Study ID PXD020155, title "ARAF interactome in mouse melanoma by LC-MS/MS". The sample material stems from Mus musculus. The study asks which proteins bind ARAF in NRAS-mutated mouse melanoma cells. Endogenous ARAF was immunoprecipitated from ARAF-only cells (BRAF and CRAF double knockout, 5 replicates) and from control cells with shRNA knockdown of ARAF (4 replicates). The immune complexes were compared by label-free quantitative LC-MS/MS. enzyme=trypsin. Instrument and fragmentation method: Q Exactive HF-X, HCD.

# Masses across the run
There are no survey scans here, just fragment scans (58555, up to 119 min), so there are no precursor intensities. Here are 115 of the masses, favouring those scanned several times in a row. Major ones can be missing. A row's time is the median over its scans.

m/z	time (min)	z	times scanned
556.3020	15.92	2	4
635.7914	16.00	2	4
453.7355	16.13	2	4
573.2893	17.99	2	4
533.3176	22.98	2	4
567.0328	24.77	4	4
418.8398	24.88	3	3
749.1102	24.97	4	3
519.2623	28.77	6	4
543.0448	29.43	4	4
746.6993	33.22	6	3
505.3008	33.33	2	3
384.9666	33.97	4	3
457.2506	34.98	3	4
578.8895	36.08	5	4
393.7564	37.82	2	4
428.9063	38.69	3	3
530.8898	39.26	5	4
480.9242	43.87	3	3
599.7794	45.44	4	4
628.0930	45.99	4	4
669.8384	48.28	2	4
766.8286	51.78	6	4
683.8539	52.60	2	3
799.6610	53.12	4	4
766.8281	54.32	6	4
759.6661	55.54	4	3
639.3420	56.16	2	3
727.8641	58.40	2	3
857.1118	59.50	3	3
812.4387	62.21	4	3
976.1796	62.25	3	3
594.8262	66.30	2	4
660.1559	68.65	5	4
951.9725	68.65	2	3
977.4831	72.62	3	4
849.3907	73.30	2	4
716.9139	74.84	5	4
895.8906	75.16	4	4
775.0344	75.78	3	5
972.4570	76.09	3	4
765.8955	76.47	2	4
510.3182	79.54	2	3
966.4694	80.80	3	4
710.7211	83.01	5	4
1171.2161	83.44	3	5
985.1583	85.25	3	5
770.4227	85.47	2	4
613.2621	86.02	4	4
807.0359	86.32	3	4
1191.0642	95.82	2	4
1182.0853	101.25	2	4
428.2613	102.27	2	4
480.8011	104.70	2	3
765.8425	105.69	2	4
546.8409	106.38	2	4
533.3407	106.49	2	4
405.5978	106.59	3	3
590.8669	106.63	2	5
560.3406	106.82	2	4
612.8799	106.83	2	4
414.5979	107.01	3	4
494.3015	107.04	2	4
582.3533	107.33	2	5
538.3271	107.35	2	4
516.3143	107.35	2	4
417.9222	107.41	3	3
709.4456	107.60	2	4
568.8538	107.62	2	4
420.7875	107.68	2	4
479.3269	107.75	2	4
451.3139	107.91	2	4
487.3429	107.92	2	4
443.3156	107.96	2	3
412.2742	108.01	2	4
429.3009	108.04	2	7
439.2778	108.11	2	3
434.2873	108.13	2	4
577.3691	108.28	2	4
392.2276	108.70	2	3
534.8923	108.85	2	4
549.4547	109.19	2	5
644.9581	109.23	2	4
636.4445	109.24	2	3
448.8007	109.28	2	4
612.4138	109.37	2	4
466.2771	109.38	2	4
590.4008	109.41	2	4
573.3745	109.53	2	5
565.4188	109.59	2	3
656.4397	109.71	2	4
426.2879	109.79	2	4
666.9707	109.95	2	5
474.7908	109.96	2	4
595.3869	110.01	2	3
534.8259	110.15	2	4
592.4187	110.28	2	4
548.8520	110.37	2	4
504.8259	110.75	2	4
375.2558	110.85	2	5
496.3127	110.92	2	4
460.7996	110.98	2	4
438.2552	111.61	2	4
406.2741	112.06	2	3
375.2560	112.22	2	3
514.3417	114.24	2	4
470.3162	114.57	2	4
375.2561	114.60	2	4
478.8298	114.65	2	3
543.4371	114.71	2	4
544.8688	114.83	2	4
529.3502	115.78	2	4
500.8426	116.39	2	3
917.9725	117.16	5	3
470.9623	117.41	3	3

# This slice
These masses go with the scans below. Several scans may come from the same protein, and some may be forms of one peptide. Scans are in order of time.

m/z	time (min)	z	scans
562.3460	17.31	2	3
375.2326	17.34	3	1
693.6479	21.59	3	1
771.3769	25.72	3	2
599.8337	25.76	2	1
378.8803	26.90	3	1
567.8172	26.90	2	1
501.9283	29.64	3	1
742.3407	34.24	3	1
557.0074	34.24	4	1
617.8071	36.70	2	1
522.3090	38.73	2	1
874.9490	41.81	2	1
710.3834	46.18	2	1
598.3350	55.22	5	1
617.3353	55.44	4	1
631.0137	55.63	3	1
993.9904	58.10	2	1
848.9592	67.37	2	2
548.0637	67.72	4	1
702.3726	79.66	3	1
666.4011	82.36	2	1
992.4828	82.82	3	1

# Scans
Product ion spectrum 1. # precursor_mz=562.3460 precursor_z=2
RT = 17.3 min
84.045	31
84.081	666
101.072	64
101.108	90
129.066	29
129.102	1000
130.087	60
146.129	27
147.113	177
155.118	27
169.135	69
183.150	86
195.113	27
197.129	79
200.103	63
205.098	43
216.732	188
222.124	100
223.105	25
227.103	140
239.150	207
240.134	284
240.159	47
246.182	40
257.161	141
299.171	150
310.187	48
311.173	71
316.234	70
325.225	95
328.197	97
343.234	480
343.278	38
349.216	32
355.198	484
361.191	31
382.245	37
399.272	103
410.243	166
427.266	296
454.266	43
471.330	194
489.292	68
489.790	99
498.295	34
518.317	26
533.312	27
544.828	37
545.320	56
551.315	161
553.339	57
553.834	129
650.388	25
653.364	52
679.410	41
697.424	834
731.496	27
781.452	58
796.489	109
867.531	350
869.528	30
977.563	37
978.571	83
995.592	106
Peak labels: 84.045 immonium E-H2O, 84.081 immonium K-NH3, 101.072 immonium Q, 101.108 a1, 129.102 y1-H2O, 130.087 y1-NH3, 147.113 y1, 169.135 internal VP-CO, 197.129 internal VP, 200.103 internal QA, 227.103 internal PE, 239.150 b2-H2O, 240.134 b2-NH3, 246.182 y2, 257.161 b2, 299.171 internal QAV, 310.187 b3-H2O, 311.173 b3-NH3, 325.225 y3-H2O, 328.197 b3, 343.234 y3, 349.216 y6++, 355.198 internal PEK, 399.272 a4, 410.243 b4-NH3, 427.266 b4, 454.266 internal VPEK, 471.330 y4, 489.292 b9++, 489.790 y9-NH3++, 498.295 y9++, 551.315 internal PEKPV, 553.339 precursor-H2O++, 553.834 precursor-NH3++, 653.364 b6, 679.410 y6-H2O, 697.424 y6, 781.452 b7, 796.489 y7, 867.531 y8, 978.571 y9-NH3, 995.592 y9
Ranking:
* KQAVPEKPVK [very strong, 99%]

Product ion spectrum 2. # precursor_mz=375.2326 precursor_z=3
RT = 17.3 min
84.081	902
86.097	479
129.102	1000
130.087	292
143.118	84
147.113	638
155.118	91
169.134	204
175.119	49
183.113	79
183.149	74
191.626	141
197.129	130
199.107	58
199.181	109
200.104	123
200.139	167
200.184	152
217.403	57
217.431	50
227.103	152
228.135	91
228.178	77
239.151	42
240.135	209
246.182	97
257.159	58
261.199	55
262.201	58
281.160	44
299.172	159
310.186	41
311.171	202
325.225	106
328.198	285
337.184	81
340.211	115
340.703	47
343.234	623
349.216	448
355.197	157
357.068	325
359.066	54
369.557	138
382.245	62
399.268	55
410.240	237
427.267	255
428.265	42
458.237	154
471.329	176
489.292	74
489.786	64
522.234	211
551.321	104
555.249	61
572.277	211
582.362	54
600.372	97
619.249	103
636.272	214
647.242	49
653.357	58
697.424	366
Same neutral mass as scan 1, at another charge and at about the same time. The peaks in common include that scan's b6, b9++, y1, y2, y3, y4, y6 and y6++.
Peak labels: 84.081 immonium K-NH3, 129.102 y1-H2O, 130.087 y1-NH3, 147.113 y1, 169.134 internal VP-CO, 197.129 internal VP, 199.107 internal PE-CO, 200.104 internal QA, 227.103 internal PE, 239.151 b2-H2O, 240.135 b2-NH3, 246.182 y2, 257.159 b2, 299.172 internal QAV, 310.186 b3-H2O, 311.171 b3-NH3, 325.225 y3-H2O, 328.198 b3, 337.184 internal PEK-H2O, 340.211 y6-H2O++, 340.703 y6-NH3++, 343.234 y3, 349.216 y6++, 355.197 internal PEK, 369.557 precursor-NH3+++, 399.268 a4, 410.240 b4-NH3, 427.267 b4, 471.329 y4, 489.292 b9++, 489.786 y9-NH3++, 551.321 internal PEKPV, 582.362 y5-H2O, 600.372 y5, 653.357 b6, 697.424 y6
Ranking:
* KQAVPEKPVK [very strong, 99%]

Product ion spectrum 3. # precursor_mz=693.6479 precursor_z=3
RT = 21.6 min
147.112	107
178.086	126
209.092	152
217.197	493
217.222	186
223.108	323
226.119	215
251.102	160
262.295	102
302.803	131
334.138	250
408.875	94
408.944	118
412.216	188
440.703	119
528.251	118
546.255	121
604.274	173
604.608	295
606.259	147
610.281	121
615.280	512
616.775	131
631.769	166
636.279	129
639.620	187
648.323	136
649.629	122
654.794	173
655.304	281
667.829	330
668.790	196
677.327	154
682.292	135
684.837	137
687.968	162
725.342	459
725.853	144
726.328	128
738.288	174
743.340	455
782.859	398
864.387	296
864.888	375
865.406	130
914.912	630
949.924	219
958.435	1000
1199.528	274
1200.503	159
Peak labels: 223.108 a2, 251.102 b2, 334.138 b3-H2O, 440.703 y7++, 528.251 y4, 610.281 y15+++, 615.280 y5, 667.829 y11++, 668.790 b11++, 687.968 precursor-NH3+++, 725.342 y12++, 743.340 y6, 782.859 y13++, 864.387 y14++, 864.888 y14++ isotope, 914.912 y15++, 949.924 y16-NH3++, 958.435 y16++, 1199.528 b10
Ranking:
* YSTYDDRQLGHQSTHRD [very strong, 99%]

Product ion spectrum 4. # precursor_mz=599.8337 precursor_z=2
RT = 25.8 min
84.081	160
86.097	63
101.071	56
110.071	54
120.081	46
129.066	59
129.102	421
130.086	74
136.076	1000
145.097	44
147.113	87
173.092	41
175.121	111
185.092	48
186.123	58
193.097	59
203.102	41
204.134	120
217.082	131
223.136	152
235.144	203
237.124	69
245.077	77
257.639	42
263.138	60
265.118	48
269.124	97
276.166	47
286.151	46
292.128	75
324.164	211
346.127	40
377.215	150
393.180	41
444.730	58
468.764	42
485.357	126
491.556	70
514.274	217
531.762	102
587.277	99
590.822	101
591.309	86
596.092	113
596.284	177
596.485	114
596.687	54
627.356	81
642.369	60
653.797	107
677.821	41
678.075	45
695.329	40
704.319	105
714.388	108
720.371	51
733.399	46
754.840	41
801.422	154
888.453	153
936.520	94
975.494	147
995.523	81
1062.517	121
Peak labels: 84.081 immonium K-NH3, 120.081 immonium F, 129.102 y1-H2O, 130.086 y1-NH3, 136.076 immonium Y, 147.113 y1, 186.123 y2-H2O, 204.134 y2, 235.144 a2, 263.138 b2, 468.764 y8++, 590.822 precursor-H2O++, 591.309 precursor-NH3++, 720.371 b6, 733.399 y6-NH3, 936.520 y8, 995.523 b8
Ranking:
* YVSVRDFKGK [strong, 90%]
Probably co-isolated: AGYTTDESSSSSLHTTR/3 at m/z 600.61, with 129.066 b2, 175.121 y1, 276.166 y2, 292.128 b3, 377.215 y3, 514.274 y4, 627.356 y5, 714.388 y6, 801.422 y7, 888.453 y8, 1062.517 y10

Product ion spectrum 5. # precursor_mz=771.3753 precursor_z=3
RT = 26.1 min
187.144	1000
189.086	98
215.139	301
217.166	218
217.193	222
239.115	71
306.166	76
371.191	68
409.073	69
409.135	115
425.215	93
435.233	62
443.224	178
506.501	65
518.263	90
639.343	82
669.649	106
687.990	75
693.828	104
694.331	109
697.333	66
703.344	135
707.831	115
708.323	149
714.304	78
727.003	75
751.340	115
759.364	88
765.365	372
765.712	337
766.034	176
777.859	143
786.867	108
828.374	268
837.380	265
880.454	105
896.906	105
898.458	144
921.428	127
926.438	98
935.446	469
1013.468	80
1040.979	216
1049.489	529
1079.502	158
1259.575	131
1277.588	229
Peak labels: 187.144 a2, 189.086 internal TS, 215.139 b2, 239.115 internal TH, 306.166 y3, 371.191 b4-H2O, 425.215 y4-H2O, 435.233 internal TPVH, 443.224 y4, 518.263 y10++, 639.343 y6, 707.831 b14++, 751.340 b15++, 765.365 precursor-H2O+++, 777.859 b16-H2O++, 786.867 b16++, 828.374 b17-H2O++, 837.380 b17++, 880.454 y9-H2O, 898.458 y9, 926.438 b19-H2O++, 935.446 b19++, 1040.979 y21-NH3++, 1049.489 y21++, 1079.502 b11, 1259.575 b13-H2O, 1277.588 b13
Ranking:
* TISSSSERGSSPTHSATPVHTSV [strong, 90%]

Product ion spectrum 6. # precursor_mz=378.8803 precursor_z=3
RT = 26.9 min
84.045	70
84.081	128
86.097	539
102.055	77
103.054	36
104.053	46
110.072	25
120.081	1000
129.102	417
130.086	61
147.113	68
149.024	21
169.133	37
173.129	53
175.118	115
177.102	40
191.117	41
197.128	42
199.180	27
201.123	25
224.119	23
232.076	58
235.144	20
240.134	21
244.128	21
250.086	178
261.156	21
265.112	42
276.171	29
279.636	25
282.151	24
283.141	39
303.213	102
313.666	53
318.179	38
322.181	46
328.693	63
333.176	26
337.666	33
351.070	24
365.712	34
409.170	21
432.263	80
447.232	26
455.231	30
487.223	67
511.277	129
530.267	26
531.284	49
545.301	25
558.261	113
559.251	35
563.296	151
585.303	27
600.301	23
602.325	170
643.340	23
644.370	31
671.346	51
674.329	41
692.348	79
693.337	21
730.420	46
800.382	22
Peak labels: 84.081 immonium K-NH3, 86.097 immonium L/I, 120.081 immonium F, 129.102 y1-H2O, 130.086 y1-NH3, 147.113 y1, 173.129 a2, 201.123 b2, 240.134 b3-H2O, 244.128 y2-NH3, 261.156 y2, 276.171 internal FK, 318.179 y3, 365.712 y8++, 511.277 y11++, 545.301 y6, 585.303 y7-NH3, 602.325 y7, 730.420 y8
Ranking:
* ISGFKGGGLGNK [very strong, 99%]

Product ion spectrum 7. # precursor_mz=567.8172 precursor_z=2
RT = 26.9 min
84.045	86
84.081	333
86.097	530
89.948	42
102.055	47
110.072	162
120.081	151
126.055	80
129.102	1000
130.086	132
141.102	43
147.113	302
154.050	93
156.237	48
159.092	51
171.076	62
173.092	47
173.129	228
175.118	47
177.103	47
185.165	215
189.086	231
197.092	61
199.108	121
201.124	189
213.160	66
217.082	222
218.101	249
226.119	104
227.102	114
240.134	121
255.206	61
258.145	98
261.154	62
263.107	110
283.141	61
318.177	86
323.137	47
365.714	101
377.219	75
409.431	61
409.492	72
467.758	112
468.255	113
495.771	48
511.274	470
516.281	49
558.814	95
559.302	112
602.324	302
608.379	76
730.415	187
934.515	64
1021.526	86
The same neutral mass as scan 6, in a different charge state and at about the same time. Shared peaks include that scan's b2, y1, y2, y3, y7, y8, y8++ and y11++.
Peak labels: 84.081 immonium K-NH3, 86.097 immonium L/I, 120.081 immonium F, 129.102 y1-H2O, 130.086 y1-NH3, 147.113 y1, 173.129 a2, 201.124 b2, 240.134 b3-H2O, 258.145 b3, 261.154 y2, 318.177 y3, 365.714 y8++, 467.758 y10++, 468.255 y10++ isotope, 511.274 y11++, 516.281 b5-NH3, 558.814 precursor-H2O++, 559.302 precursor-NH3++, 602.324 y7, 730.415 y8, 934.515 y10
Ranking:
* ISGFKGGGLGNK [very strong, 99%]

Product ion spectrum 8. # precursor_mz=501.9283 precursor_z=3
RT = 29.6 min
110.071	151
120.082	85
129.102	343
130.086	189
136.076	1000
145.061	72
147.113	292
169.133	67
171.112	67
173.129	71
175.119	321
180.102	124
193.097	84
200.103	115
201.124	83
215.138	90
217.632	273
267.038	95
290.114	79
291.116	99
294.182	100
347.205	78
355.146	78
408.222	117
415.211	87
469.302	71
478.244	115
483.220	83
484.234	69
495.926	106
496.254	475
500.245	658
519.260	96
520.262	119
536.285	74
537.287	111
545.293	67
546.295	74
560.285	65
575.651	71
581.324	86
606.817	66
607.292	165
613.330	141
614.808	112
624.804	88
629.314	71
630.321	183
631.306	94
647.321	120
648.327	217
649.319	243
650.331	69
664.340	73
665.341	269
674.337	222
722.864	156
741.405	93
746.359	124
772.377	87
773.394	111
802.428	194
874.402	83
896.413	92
Peak labels: 175.119 y1, 347.205 y3, 478.244 y4, 483.220 b4-NH3, 495.926 precursor-H2O+++, 496.254 precursor-NH3+++, 500.245 b4, 560.285 y9++, 607.292 y5, 613.330 b5, 614.808 b10++, 624.804 y10++, 674.337 y11++, 746.359 y6-NH3
Ranking:
* RVEDLQREMATR [very strong, 99%]

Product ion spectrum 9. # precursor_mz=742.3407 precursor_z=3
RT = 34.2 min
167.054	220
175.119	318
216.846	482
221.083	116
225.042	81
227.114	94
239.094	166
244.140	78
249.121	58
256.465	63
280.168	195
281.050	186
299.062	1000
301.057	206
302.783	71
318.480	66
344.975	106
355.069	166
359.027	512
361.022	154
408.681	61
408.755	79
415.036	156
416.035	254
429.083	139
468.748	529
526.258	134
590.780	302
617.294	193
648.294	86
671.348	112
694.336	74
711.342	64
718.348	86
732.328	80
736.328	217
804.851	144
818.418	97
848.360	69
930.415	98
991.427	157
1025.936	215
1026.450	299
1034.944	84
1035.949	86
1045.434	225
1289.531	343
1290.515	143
Peak labels: 175.119 y1, 227.114 b2-NH3, 244.140 b2, 249.121 internal TF, 280.168 y4++, 468.748 y7++, 526.258 y8++, 590.780 y9++, 617.294 b6, 648.294 y10++, 671.348 y5-NH3, 736.328 precursor-H2O+++, 804.851 y13++, 818.418 y6-NH3, 848.360 y14++, 930.415 b9, 991.427 y17++, 1025.936 b18++, 1045.434 b10, 1289.531 b12
Ranking:
* SRSQASPSEDEDTFELRDR [very strong, 99%]

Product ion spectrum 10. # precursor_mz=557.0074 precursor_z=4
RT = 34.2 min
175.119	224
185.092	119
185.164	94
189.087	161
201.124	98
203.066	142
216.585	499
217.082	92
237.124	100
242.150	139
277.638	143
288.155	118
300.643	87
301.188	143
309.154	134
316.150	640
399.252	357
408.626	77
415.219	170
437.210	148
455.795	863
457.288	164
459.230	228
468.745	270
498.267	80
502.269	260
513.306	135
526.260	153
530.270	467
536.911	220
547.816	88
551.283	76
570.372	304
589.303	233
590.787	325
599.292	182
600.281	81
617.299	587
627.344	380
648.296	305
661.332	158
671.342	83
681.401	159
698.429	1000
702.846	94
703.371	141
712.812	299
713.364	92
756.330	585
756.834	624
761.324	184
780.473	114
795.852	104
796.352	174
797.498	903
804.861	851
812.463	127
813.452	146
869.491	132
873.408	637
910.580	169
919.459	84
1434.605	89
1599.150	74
The same neutral mass as scan 9, in a different charge state and at about the same time. Shared peaks include scan 9's b6, y1, y7++, y8++, y9++, y10++ and y13++.
Peak labels: 175.119 y1, 300.643 b6-NH3++, 309.154 b6++, 459.230 b4, 468.745 y7++, 526.260 y8++, 530.270 b5, 536.911 y13+++, 589.303 a6, 590.787 y9++, 599.292 b6-H2O, 600.281 b6-NH3, 617.299 b6, 648.296 y10++, 671.342 y5-NH3, 712.812 y11++, 756.330 y12++, 756.834 y12++ isotope, 795.852 y13-H2O++, 796.352 y13-NH3++, 804.861 y13++, 919.459 y7-NH3
Ranking:
* SRSQASPSEDEDTFELRDR [very strong, 99%]
Probably co-isolated: SDIVQLRGPK/2 at m/z 556.82, with 203.066 b2, 301.188 y3, 316.150 b3, 415.219 b4, 457.288 y4, 570.372 y5, 698.429 y6, 797.498 y7, 812.463 b7, 910.580 y8

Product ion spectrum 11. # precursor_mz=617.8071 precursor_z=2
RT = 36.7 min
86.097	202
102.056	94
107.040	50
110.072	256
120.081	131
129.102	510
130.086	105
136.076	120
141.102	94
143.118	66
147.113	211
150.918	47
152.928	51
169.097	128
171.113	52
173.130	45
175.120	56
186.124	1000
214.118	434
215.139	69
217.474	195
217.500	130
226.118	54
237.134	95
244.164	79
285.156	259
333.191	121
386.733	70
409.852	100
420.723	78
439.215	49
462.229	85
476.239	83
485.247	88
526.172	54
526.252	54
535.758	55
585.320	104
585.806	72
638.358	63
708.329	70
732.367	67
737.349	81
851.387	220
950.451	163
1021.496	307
Peak labels: 102.056 immonium E, 129.102 y1-H2O, 130.086 y1-NH3, 143.118 internal VA-CO, 147.113 y1, 171.113 internal VA, 186.124 a2, 214.118 b2, 285.156 b3, 333.191 y2, 462.229 y3, 737.349 y6, 851.387 y7, 950.451 y8, 1021.496 y9
Ranking:
* NVAVNSSTEWK [very strong, 99%]

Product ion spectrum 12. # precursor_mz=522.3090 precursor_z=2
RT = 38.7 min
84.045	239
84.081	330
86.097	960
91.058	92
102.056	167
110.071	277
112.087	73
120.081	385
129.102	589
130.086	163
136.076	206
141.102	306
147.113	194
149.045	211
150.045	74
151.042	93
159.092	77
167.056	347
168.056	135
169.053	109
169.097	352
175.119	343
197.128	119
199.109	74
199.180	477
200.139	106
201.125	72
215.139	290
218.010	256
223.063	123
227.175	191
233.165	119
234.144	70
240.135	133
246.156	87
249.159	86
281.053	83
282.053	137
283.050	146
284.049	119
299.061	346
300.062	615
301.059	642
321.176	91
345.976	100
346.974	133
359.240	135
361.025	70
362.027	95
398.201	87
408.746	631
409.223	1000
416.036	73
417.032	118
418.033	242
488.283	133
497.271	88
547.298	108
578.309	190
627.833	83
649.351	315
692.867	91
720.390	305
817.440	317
Peak labels: 84.081 immonium K-NH3, 86.097 immonium L/I, 129.102 y1-H2O, 130.086 y1-NH3, 147.113 y1, 199.180 a2, 227.175 b2, 234.144 y2, 240.135 internal PAA, 321.176 y3, 398.201 internal PAASA, 409.223 y9++, 497.271 internal PAASAV, 578.309 y6, 649.351 y7, 720.390 y8, 817.440 y9
Ranking:
* LLPAASAVSSK [very strong, 99%]

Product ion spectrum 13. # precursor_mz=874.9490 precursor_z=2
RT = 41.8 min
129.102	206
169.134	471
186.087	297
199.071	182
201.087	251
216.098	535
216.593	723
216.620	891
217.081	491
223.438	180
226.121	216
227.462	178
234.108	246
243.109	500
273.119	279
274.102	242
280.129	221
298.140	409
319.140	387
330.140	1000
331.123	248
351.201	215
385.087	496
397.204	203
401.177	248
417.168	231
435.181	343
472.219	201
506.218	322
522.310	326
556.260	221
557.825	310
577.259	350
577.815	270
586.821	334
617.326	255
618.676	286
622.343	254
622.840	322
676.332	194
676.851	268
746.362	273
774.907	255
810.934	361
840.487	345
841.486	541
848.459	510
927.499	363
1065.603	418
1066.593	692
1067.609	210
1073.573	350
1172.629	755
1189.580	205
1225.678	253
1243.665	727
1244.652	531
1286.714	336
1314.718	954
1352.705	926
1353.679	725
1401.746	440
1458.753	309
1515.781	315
Peak labels: 186.087 internal GQ, 201.087 b2, 216.098 y2-H2O, 217.081 y2-NH3, 226.121 internal PQ, 234.108 y2, 243.109 internal GGQ, 273.119 y3-H2O, 274.102 y3-NH3, 280.129 b3-H2O, 298.140 b3, 330.140 y4-H2O, 331.123 y4-NH3, 397.204 b4, 417.168 y5-H2O, 435.181 y5, 506.218 y6, 577.259 y7, 577.815 b11-H2O++, 586.821 b11++, 622.343 b12++, 622.840 b12++ isotope, 676.332 y8, 676.851 y14++, 774.907 y16++, 848.459 b8, 927.499 b9-H2O, 1073.573 b10, 1172.629 b11, 1225.678 b12-H2O, 1243.665 b12, 1286.714 a13, 1314.718 b13, 1352.705 y14, 1401.746 b14, 1458.753 b15, 1515.781 b16
Ranking:
* EAPVPRPTPQVAASGGQS [very strong, 99%]

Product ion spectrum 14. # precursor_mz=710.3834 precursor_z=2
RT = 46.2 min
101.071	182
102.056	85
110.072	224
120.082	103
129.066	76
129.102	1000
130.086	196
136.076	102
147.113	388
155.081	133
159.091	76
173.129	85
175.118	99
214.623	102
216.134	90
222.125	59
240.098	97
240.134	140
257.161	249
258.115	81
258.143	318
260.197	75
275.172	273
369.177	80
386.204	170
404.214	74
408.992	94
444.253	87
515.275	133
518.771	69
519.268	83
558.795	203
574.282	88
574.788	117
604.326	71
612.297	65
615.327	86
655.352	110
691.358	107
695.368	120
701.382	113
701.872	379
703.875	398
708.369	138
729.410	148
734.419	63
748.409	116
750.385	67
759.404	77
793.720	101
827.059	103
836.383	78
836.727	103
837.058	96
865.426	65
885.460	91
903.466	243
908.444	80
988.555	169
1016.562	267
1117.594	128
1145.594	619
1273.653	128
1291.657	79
Peak labels: 101.071 immonium Q, 102.056 immonium E, 129.102 y1-H2O, 130.086 y1-NH3, 147.113 y1, 159.091 immonium W, 257.161 y2-H2O, 258.143 y2-NH3, 275.172 y2, 386.204 y3-H2O, 404.214 y3, 604.326 y5, 691.358 y6, 701.382 precursor-H2O++, 701.872 precursor-NH3++, 729.410 b6, 885.460 b8-H2O, 903.466 b8, 988.555 a9, 1016.562 b9, 1117.594 a10, 1145.594 b10, 1273.653 b11
Ranking:
* SSWRVISSIEQK [very strong, 99%]

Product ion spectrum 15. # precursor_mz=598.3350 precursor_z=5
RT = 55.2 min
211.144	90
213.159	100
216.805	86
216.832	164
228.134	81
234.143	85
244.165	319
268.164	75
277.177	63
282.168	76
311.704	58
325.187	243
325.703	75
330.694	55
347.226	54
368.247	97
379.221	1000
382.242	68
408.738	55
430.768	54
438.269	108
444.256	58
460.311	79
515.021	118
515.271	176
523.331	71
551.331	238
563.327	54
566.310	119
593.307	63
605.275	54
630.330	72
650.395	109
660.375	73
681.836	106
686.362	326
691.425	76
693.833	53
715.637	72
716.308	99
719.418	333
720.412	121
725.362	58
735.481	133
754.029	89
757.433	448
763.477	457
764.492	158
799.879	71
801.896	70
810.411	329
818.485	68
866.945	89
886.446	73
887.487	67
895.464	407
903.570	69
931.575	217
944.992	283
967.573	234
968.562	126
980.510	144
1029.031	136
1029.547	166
Peak labels: 213.159 b2, 228.134 internal AVG, 234.143 y2, 268.164 internal PAV, 277.177 b5++, 325.187 internal PAVG, 325.703 b6++, 347.226 y3, 382.242 b7++, 430.768 b8++, 438.269 internal PAVGI, 460.311 y4, 630.330 y17+++, 650.395 b6, 681.836 y11++, 686.362 y19+++, 735.481 a7, 763.477 b7, 801.896 y14-NH3++, 810.411 y14++, 866.945 y15++, 886.446 y16-H2O++, 895.464 y16++, 903.570 a9, 931.575 b9, 944.992 y17++, 980.510 y18++, 1029.031 y19++
Ranking:
* LVSRPPLPAPAVGIGTVHQQQHEDILSK [very strong, 99%]

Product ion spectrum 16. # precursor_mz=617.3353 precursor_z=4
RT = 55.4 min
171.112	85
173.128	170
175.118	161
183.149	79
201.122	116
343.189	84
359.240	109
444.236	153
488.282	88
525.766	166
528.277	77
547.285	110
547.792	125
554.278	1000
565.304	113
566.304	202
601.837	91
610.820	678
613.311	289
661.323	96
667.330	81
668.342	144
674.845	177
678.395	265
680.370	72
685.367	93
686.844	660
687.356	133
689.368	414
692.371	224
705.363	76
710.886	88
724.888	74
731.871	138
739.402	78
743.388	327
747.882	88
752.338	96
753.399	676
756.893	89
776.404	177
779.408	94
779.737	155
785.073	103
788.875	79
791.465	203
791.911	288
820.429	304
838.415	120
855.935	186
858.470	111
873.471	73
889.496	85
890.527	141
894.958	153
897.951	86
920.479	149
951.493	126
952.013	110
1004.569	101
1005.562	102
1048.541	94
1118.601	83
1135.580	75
Peak labels: 171.112 b2, 175.118 y1, 343.189 y6++, 444.236 y8++, 525.766 y9++, 547.285 b6-H2O, 554.278 y10++, 565.304 b6, 610.820 y11++, 668.342 y6-NH3, 674.845 y12++, 678.395 b7, 680.370 y18+++, 685.367 y6, 731.871 y13++, 785.073 y22+++, 788.875 y14++, 791.465 b8, 838.415 y15++, 890.527 b9, 894.958 y16++, 951.493 y17++, 1004.569 b10
Ranking:
* IGGSIHLIVNNQLGYTTPAERGR [very strong, 99%]

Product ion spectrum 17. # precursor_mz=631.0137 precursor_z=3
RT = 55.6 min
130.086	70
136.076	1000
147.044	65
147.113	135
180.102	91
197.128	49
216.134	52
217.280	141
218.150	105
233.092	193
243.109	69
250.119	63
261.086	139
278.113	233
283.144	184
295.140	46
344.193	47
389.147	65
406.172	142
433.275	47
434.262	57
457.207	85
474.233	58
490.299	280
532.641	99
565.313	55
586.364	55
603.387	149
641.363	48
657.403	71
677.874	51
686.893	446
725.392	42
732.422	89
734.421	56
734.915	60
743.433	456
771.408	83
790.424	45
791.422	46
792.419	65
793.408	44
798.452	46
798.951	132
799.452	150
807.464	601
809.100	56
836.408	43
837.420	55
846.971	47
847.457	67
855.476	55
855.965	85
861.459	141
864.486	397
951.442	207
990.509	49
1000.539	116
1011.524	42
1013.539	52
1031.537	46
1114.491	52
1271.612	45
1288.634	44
Peak labels: 130.086 y1-NH3, 136.076 immonium Y, 147.113 y1, 216.134 internal SK, 218.150 y2, 243.109 internal NQ, 250.119 a2, 261.086 b2-NH3, 278.113 b2, 344.193 internal GSKA, 389.147 b3-NH3, 406.172 b3, 433.275 y4, 490.299 y5, 603.387 y6, 686.893 y12++, 732.422 y7, 734.421 y13-H2O++, 734.915 y13-NH3++, 743.433 y13++, 771.408 b6-NH3, 798.452 y14-H2O++, 798.951 y14-NH3++, 799.452 y14-NH3++ isotope, 807.464 y14++, 855.476 y15-H2O++, 855.965 y15-NH3++, 861.459 y8, 864.486 y15++, 990.509 y9, 1013.539 b8-NH3, 1271.612 b10-NH3
Ranking:
* YNQILRIEEELGSKAK [very strong, 99%]

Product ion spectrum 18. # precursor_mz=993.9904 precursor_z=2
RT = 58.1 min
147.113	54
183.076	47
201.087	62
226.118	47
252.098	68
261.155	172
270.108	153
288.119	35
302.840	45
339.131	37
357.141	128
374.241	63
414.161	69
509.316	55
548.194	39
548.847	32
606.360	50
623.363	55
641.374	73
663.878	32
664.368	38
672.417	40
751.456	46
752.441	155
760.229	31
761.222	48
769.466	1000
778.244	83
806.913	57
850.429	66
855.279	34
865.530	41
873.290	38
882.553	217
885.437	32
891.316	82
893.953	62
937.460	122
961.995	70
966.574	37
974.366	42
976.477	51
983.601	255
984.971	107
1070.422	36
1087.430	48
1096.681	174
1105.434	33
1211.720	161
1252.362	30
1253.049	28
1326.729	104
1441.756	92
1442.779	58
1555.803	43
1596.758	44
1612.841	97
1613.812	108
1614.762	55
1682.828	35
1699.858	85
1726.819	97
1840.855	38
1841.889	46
Peak labels: 147.113 y1, 183.076 b2-H2O, 201.087 b2, 261.155 y2, 270.108 b3-H2O, 288.119 b3, 357.141 b4-H2O, 374.241 y3, 414.161 b5-H2O, 509.316 internal PRAAI, 548.847 y10++, 606.360 y11++, 623.363 internal PRAAIN, 663.878 y12++, 672.417 y6, 752.441 y7-NH3, 769.466 y7, 806.913 y15++, 850.429 y16++, 865.530 y8-NH3, 873.290 b9-H2O, 882.553 y8, 885.437 y17-NH3++, 893.953 y17++, 937.460 y18++, 966.574 y9-NH3, 983.601 y9, 984.971 precursor-H2O++, 1087.430 b11-H2O, 1096.681 y10, 1105.434 b11, 1211.720 y11, 1326.729 y12, 1441.756 y13, 1555.803 y14, 1612.841 y15, 1682.828 y16-NH3, 1699.858 y16, 1726.819 b17, 1840.855 b18
Ranking:
* [Acetyl]-ASSSGNDDDLTIPRAAINK [very strong, 99%]

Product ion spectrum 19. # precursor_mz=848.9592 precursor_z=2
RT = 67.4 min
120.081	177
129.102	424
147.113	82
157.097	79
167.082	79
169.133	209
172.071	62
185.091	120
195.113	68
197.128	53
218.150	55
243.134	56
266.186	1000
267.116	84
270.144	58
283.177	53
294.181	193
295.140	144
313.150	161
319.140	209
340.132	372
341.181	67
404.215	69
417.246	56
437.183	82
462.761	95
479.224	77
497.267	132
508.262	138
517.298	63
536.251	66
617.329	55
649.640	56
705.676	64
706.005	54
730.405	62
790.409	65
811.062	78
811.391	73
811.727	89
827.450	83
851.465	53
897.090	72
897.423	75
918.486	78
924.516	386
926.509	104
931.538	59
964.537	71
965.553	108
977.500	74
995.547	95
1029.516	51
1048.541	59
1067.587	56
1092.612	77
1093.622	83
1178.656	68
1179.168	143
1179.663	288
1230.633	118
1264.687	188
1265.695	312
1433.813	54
Peak labels: none
Ranking: unassigned

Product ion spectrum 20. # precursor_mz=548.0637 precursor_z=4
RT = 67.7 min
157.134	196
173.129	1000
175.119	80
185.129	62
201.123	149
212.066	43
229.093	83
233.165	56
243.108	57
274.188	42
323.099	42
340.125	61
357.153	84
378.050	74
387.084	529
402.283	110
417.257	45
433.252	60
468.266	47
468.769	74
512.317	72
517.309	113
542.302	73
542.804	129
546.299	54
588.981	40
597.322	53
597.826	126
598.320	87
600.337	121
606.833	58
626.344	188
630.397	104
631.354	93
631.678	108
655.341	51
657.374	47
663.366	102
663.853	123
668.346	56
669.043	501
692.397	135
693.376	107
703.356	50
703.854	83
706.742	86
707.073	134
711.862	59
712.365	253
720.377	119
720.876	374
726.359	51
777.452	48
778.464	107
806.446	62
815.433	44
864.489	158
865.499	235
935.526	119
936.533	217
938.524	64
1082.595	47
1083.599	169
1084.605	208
Peak labels: none
Ranking: not identified
Some peaks fit a peptide that may have been co-isolated: SLNNQFASFIDKVR/3 at m/z 546.96, with 175.119 y1, 201.123 b2, 274.188 y2, 402.283 y3, 517.309 y4, 630.397 y5, 864.489 y7, 935.526 y8, 1082.595 y9

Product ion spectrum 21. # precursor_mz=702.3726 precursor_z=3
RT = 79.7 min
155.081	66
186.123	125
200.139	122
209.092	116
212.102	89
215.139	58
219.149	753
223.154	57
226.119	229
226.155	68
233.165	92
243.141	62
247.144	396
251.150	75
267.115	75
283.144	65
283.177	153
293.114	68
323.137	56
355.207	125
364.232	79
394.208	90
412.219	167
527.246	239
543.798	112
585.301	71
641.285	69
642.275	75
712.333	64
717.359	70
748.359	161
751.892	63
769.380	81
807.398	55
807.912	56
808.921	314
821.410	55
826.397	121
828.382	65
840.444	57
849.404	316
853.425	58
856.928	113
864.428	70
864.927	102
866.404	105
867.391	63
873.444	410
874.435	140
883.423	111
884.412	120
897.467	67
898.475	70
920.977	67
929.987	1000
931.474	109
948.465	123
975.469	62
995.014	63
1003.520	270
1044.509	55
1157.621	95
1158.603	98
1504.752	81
Peak labels: 200.139 y2-H2O, 219.149 a2, 247.144 b2, 355.207 y3, 543.798 b9++, 585.301 y5, 748.359 y6, 751.892 y13++, 808.921 y14++, 849.404 y7, 864.428 y15-H2O++, 864.927 y15-NH3++, 873.444 y15++, 920.977 y16-H2O++, 929.987 y16++, 948.465 y8, 995.014 y17-NH3++, 1003.520 y17++, 1157.621 b10
Ranking:
* VFLENVIRDAVTYTEHAK [very strong, 99%]

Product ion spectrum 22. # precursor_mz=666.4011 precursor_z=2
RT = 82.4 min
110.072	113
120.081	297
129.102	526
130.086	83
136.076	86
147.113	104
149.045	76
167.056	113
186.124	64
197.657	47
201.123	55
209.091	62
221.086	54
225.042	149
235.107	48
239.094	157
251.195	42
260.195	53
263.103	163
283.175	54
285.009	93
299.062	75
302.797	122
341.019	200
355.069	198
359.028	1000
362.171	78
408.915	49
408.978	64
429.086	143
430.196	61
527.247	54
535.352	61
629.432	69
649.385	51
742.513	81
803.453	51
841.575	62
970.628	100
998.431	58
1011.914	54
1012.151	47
Peak labels: 120.081 immonium F, 129.102 y1-H2O, 130.086 y1-NH3, 147.113 y1, 235.107 a2, 260.195 y2, 263.103 b2, 362.171 b3, 535.352 y9++, 629.432 y5, 742.513 y6, 841.575 y7, 970.628 y8
Ranking:
* FDVEVLKQLLK [very strong, 99%]

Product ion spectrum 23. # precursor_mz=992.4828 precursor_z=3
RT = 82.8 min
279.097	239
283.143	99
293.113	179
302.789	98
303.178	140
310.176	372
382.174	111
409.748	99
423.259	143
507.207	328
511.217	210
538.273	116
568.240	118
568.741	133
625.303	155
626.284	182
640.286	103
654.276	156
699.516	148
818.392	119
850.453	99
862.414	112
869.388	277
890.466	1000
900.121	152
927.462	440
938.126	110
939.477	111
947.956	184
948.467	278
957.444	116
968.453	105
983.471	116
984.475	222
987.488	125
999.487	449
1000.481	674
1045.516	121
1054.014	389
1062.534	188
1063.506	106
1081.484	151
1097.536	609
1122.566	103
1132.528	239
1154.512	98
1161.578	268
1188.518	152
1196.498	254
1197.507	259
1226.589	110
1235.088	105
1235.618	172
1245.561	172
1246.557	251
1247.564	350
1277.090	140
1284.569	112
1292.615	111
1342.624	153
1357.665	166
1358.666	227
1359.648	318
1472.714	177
Peak labels: 279.097 b2, 310.176 y2, 423.259 y3, 507.207 b4, 626.284 a5, 654.276 b5, 850.453 y7, 869.388 b7, 890.466 y15++, 938.126 y24+++, 939.477 y16-NH3++, 948.467 y8-NH3, 957.444 b16++, 1045.516 y9-NH3, 1054.014 y18++, 1062.534 y9, 1081.484 b9, 1097.536 y19++, 1161.578 y20++, 1196.498 b10, 1197.507 b10 isotope, 1226.589 y21-NH3++, 1277.090 b22++, 1292.615 y22++
Ranking:
* YDLDFKSPDDPSRYITPDQLADLYK [very strong, 99%]

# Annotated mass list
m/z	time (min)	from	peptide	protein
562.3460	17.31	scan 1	KQAVPEKPVK	Sub1
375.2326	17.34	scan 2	KQAVPEKPVK	Sub1
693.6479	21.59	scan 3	YSTYDDRQLGHQSTHRD	Tnfaip1
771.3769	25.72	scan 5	TISSSSERGSSPTHSATPVHTSV	Mtmr1
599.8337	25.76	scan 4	YVSVRDFKGK	Sub1
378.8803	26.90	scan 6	ISGFKGGGLGNK	Tnfaip1
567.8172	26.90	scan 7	ISGFKGGGLGNK	Tnfaip1
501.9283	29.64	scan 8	RVEDLQREMATR	Mtmr1
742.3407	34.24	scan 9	SRSQASPSEDEDTFELRDR	Tnfaip1
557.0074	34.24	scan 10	SRSQASPSEDEDTFELRDR	Tnfaip1
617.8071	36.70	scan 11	NVAVNSSTEWK	Kansl1l
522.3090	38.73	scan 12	LLPAASAVSSK	Tnrc6a
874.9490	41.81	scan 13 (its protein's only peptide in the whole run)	EAPVPRPTPQVAASGGQS	Ppp2r5b (rests on one peptide)
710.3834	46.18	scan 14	SSWRVISSIEQK	Ywhag (or a close relative)
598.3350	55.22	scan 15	LVSRPPLPAPAVGIGTVHQQQHEDILSK	Dhtkd1
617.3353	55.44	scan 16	IGGSIHLIVNNQLGYTTPAERGR	Dhtkd1
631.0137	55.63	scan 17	YNQILRIEEELGSKAK	Eno1
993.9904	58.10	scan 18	[Acetyl]-ASSSGNDDDLTIPRAAINK	Dr1
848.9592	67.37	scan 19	unlabelled	-
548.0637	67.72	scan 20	unlabelled	-
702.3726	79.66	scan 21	VFLENVIRDAVTYTEHAK	H4c1
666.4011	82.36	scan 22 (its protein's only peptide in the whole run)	FDVEVLKQLLK	Inf2 (rests on one peptide)
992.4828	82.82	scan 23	YDLDFKSPDDPSRYITPDQLADLYK	Eno1

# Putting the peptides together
- Scans 1, 2 and 4: 2 peptides of Activated RNA polymerase II transcriptional coactivator p15 (Sub1, P11031). These scans cover residues 29-38 and 71-80 of its 127 residues.
- Scans 3, 6, 7, 9 and 10: 3 peptides of BTB/POZ domain-containing adapter for CUL3-mediated RhoA degradation protein 2 (Tnfaip1, O70479). These scans cover residues 17-28, 273-291 and 300-316 of its 316 residues.
- Scans 5 and 8: 2 peptides of Phosphatidylinositol-3-phosphate phosphatase MTMR1 (Mtmr1, Q9Z2C4). These scans cover residues 635-669 of its 669 residues.
- Scans 15 and 16: 2 peptides of 2-oxoadipate dehydrogenase complex component E1 (Dhtkd1, A2ATU0). These scans cover residues 357-379 and 890-917 of its 921 residues.
- Scans 17 and 23: 2 peptides of Alpha-enolase (Eno1, P17182). These scans cover residues 257-281 and 407-422 of its 434 residues.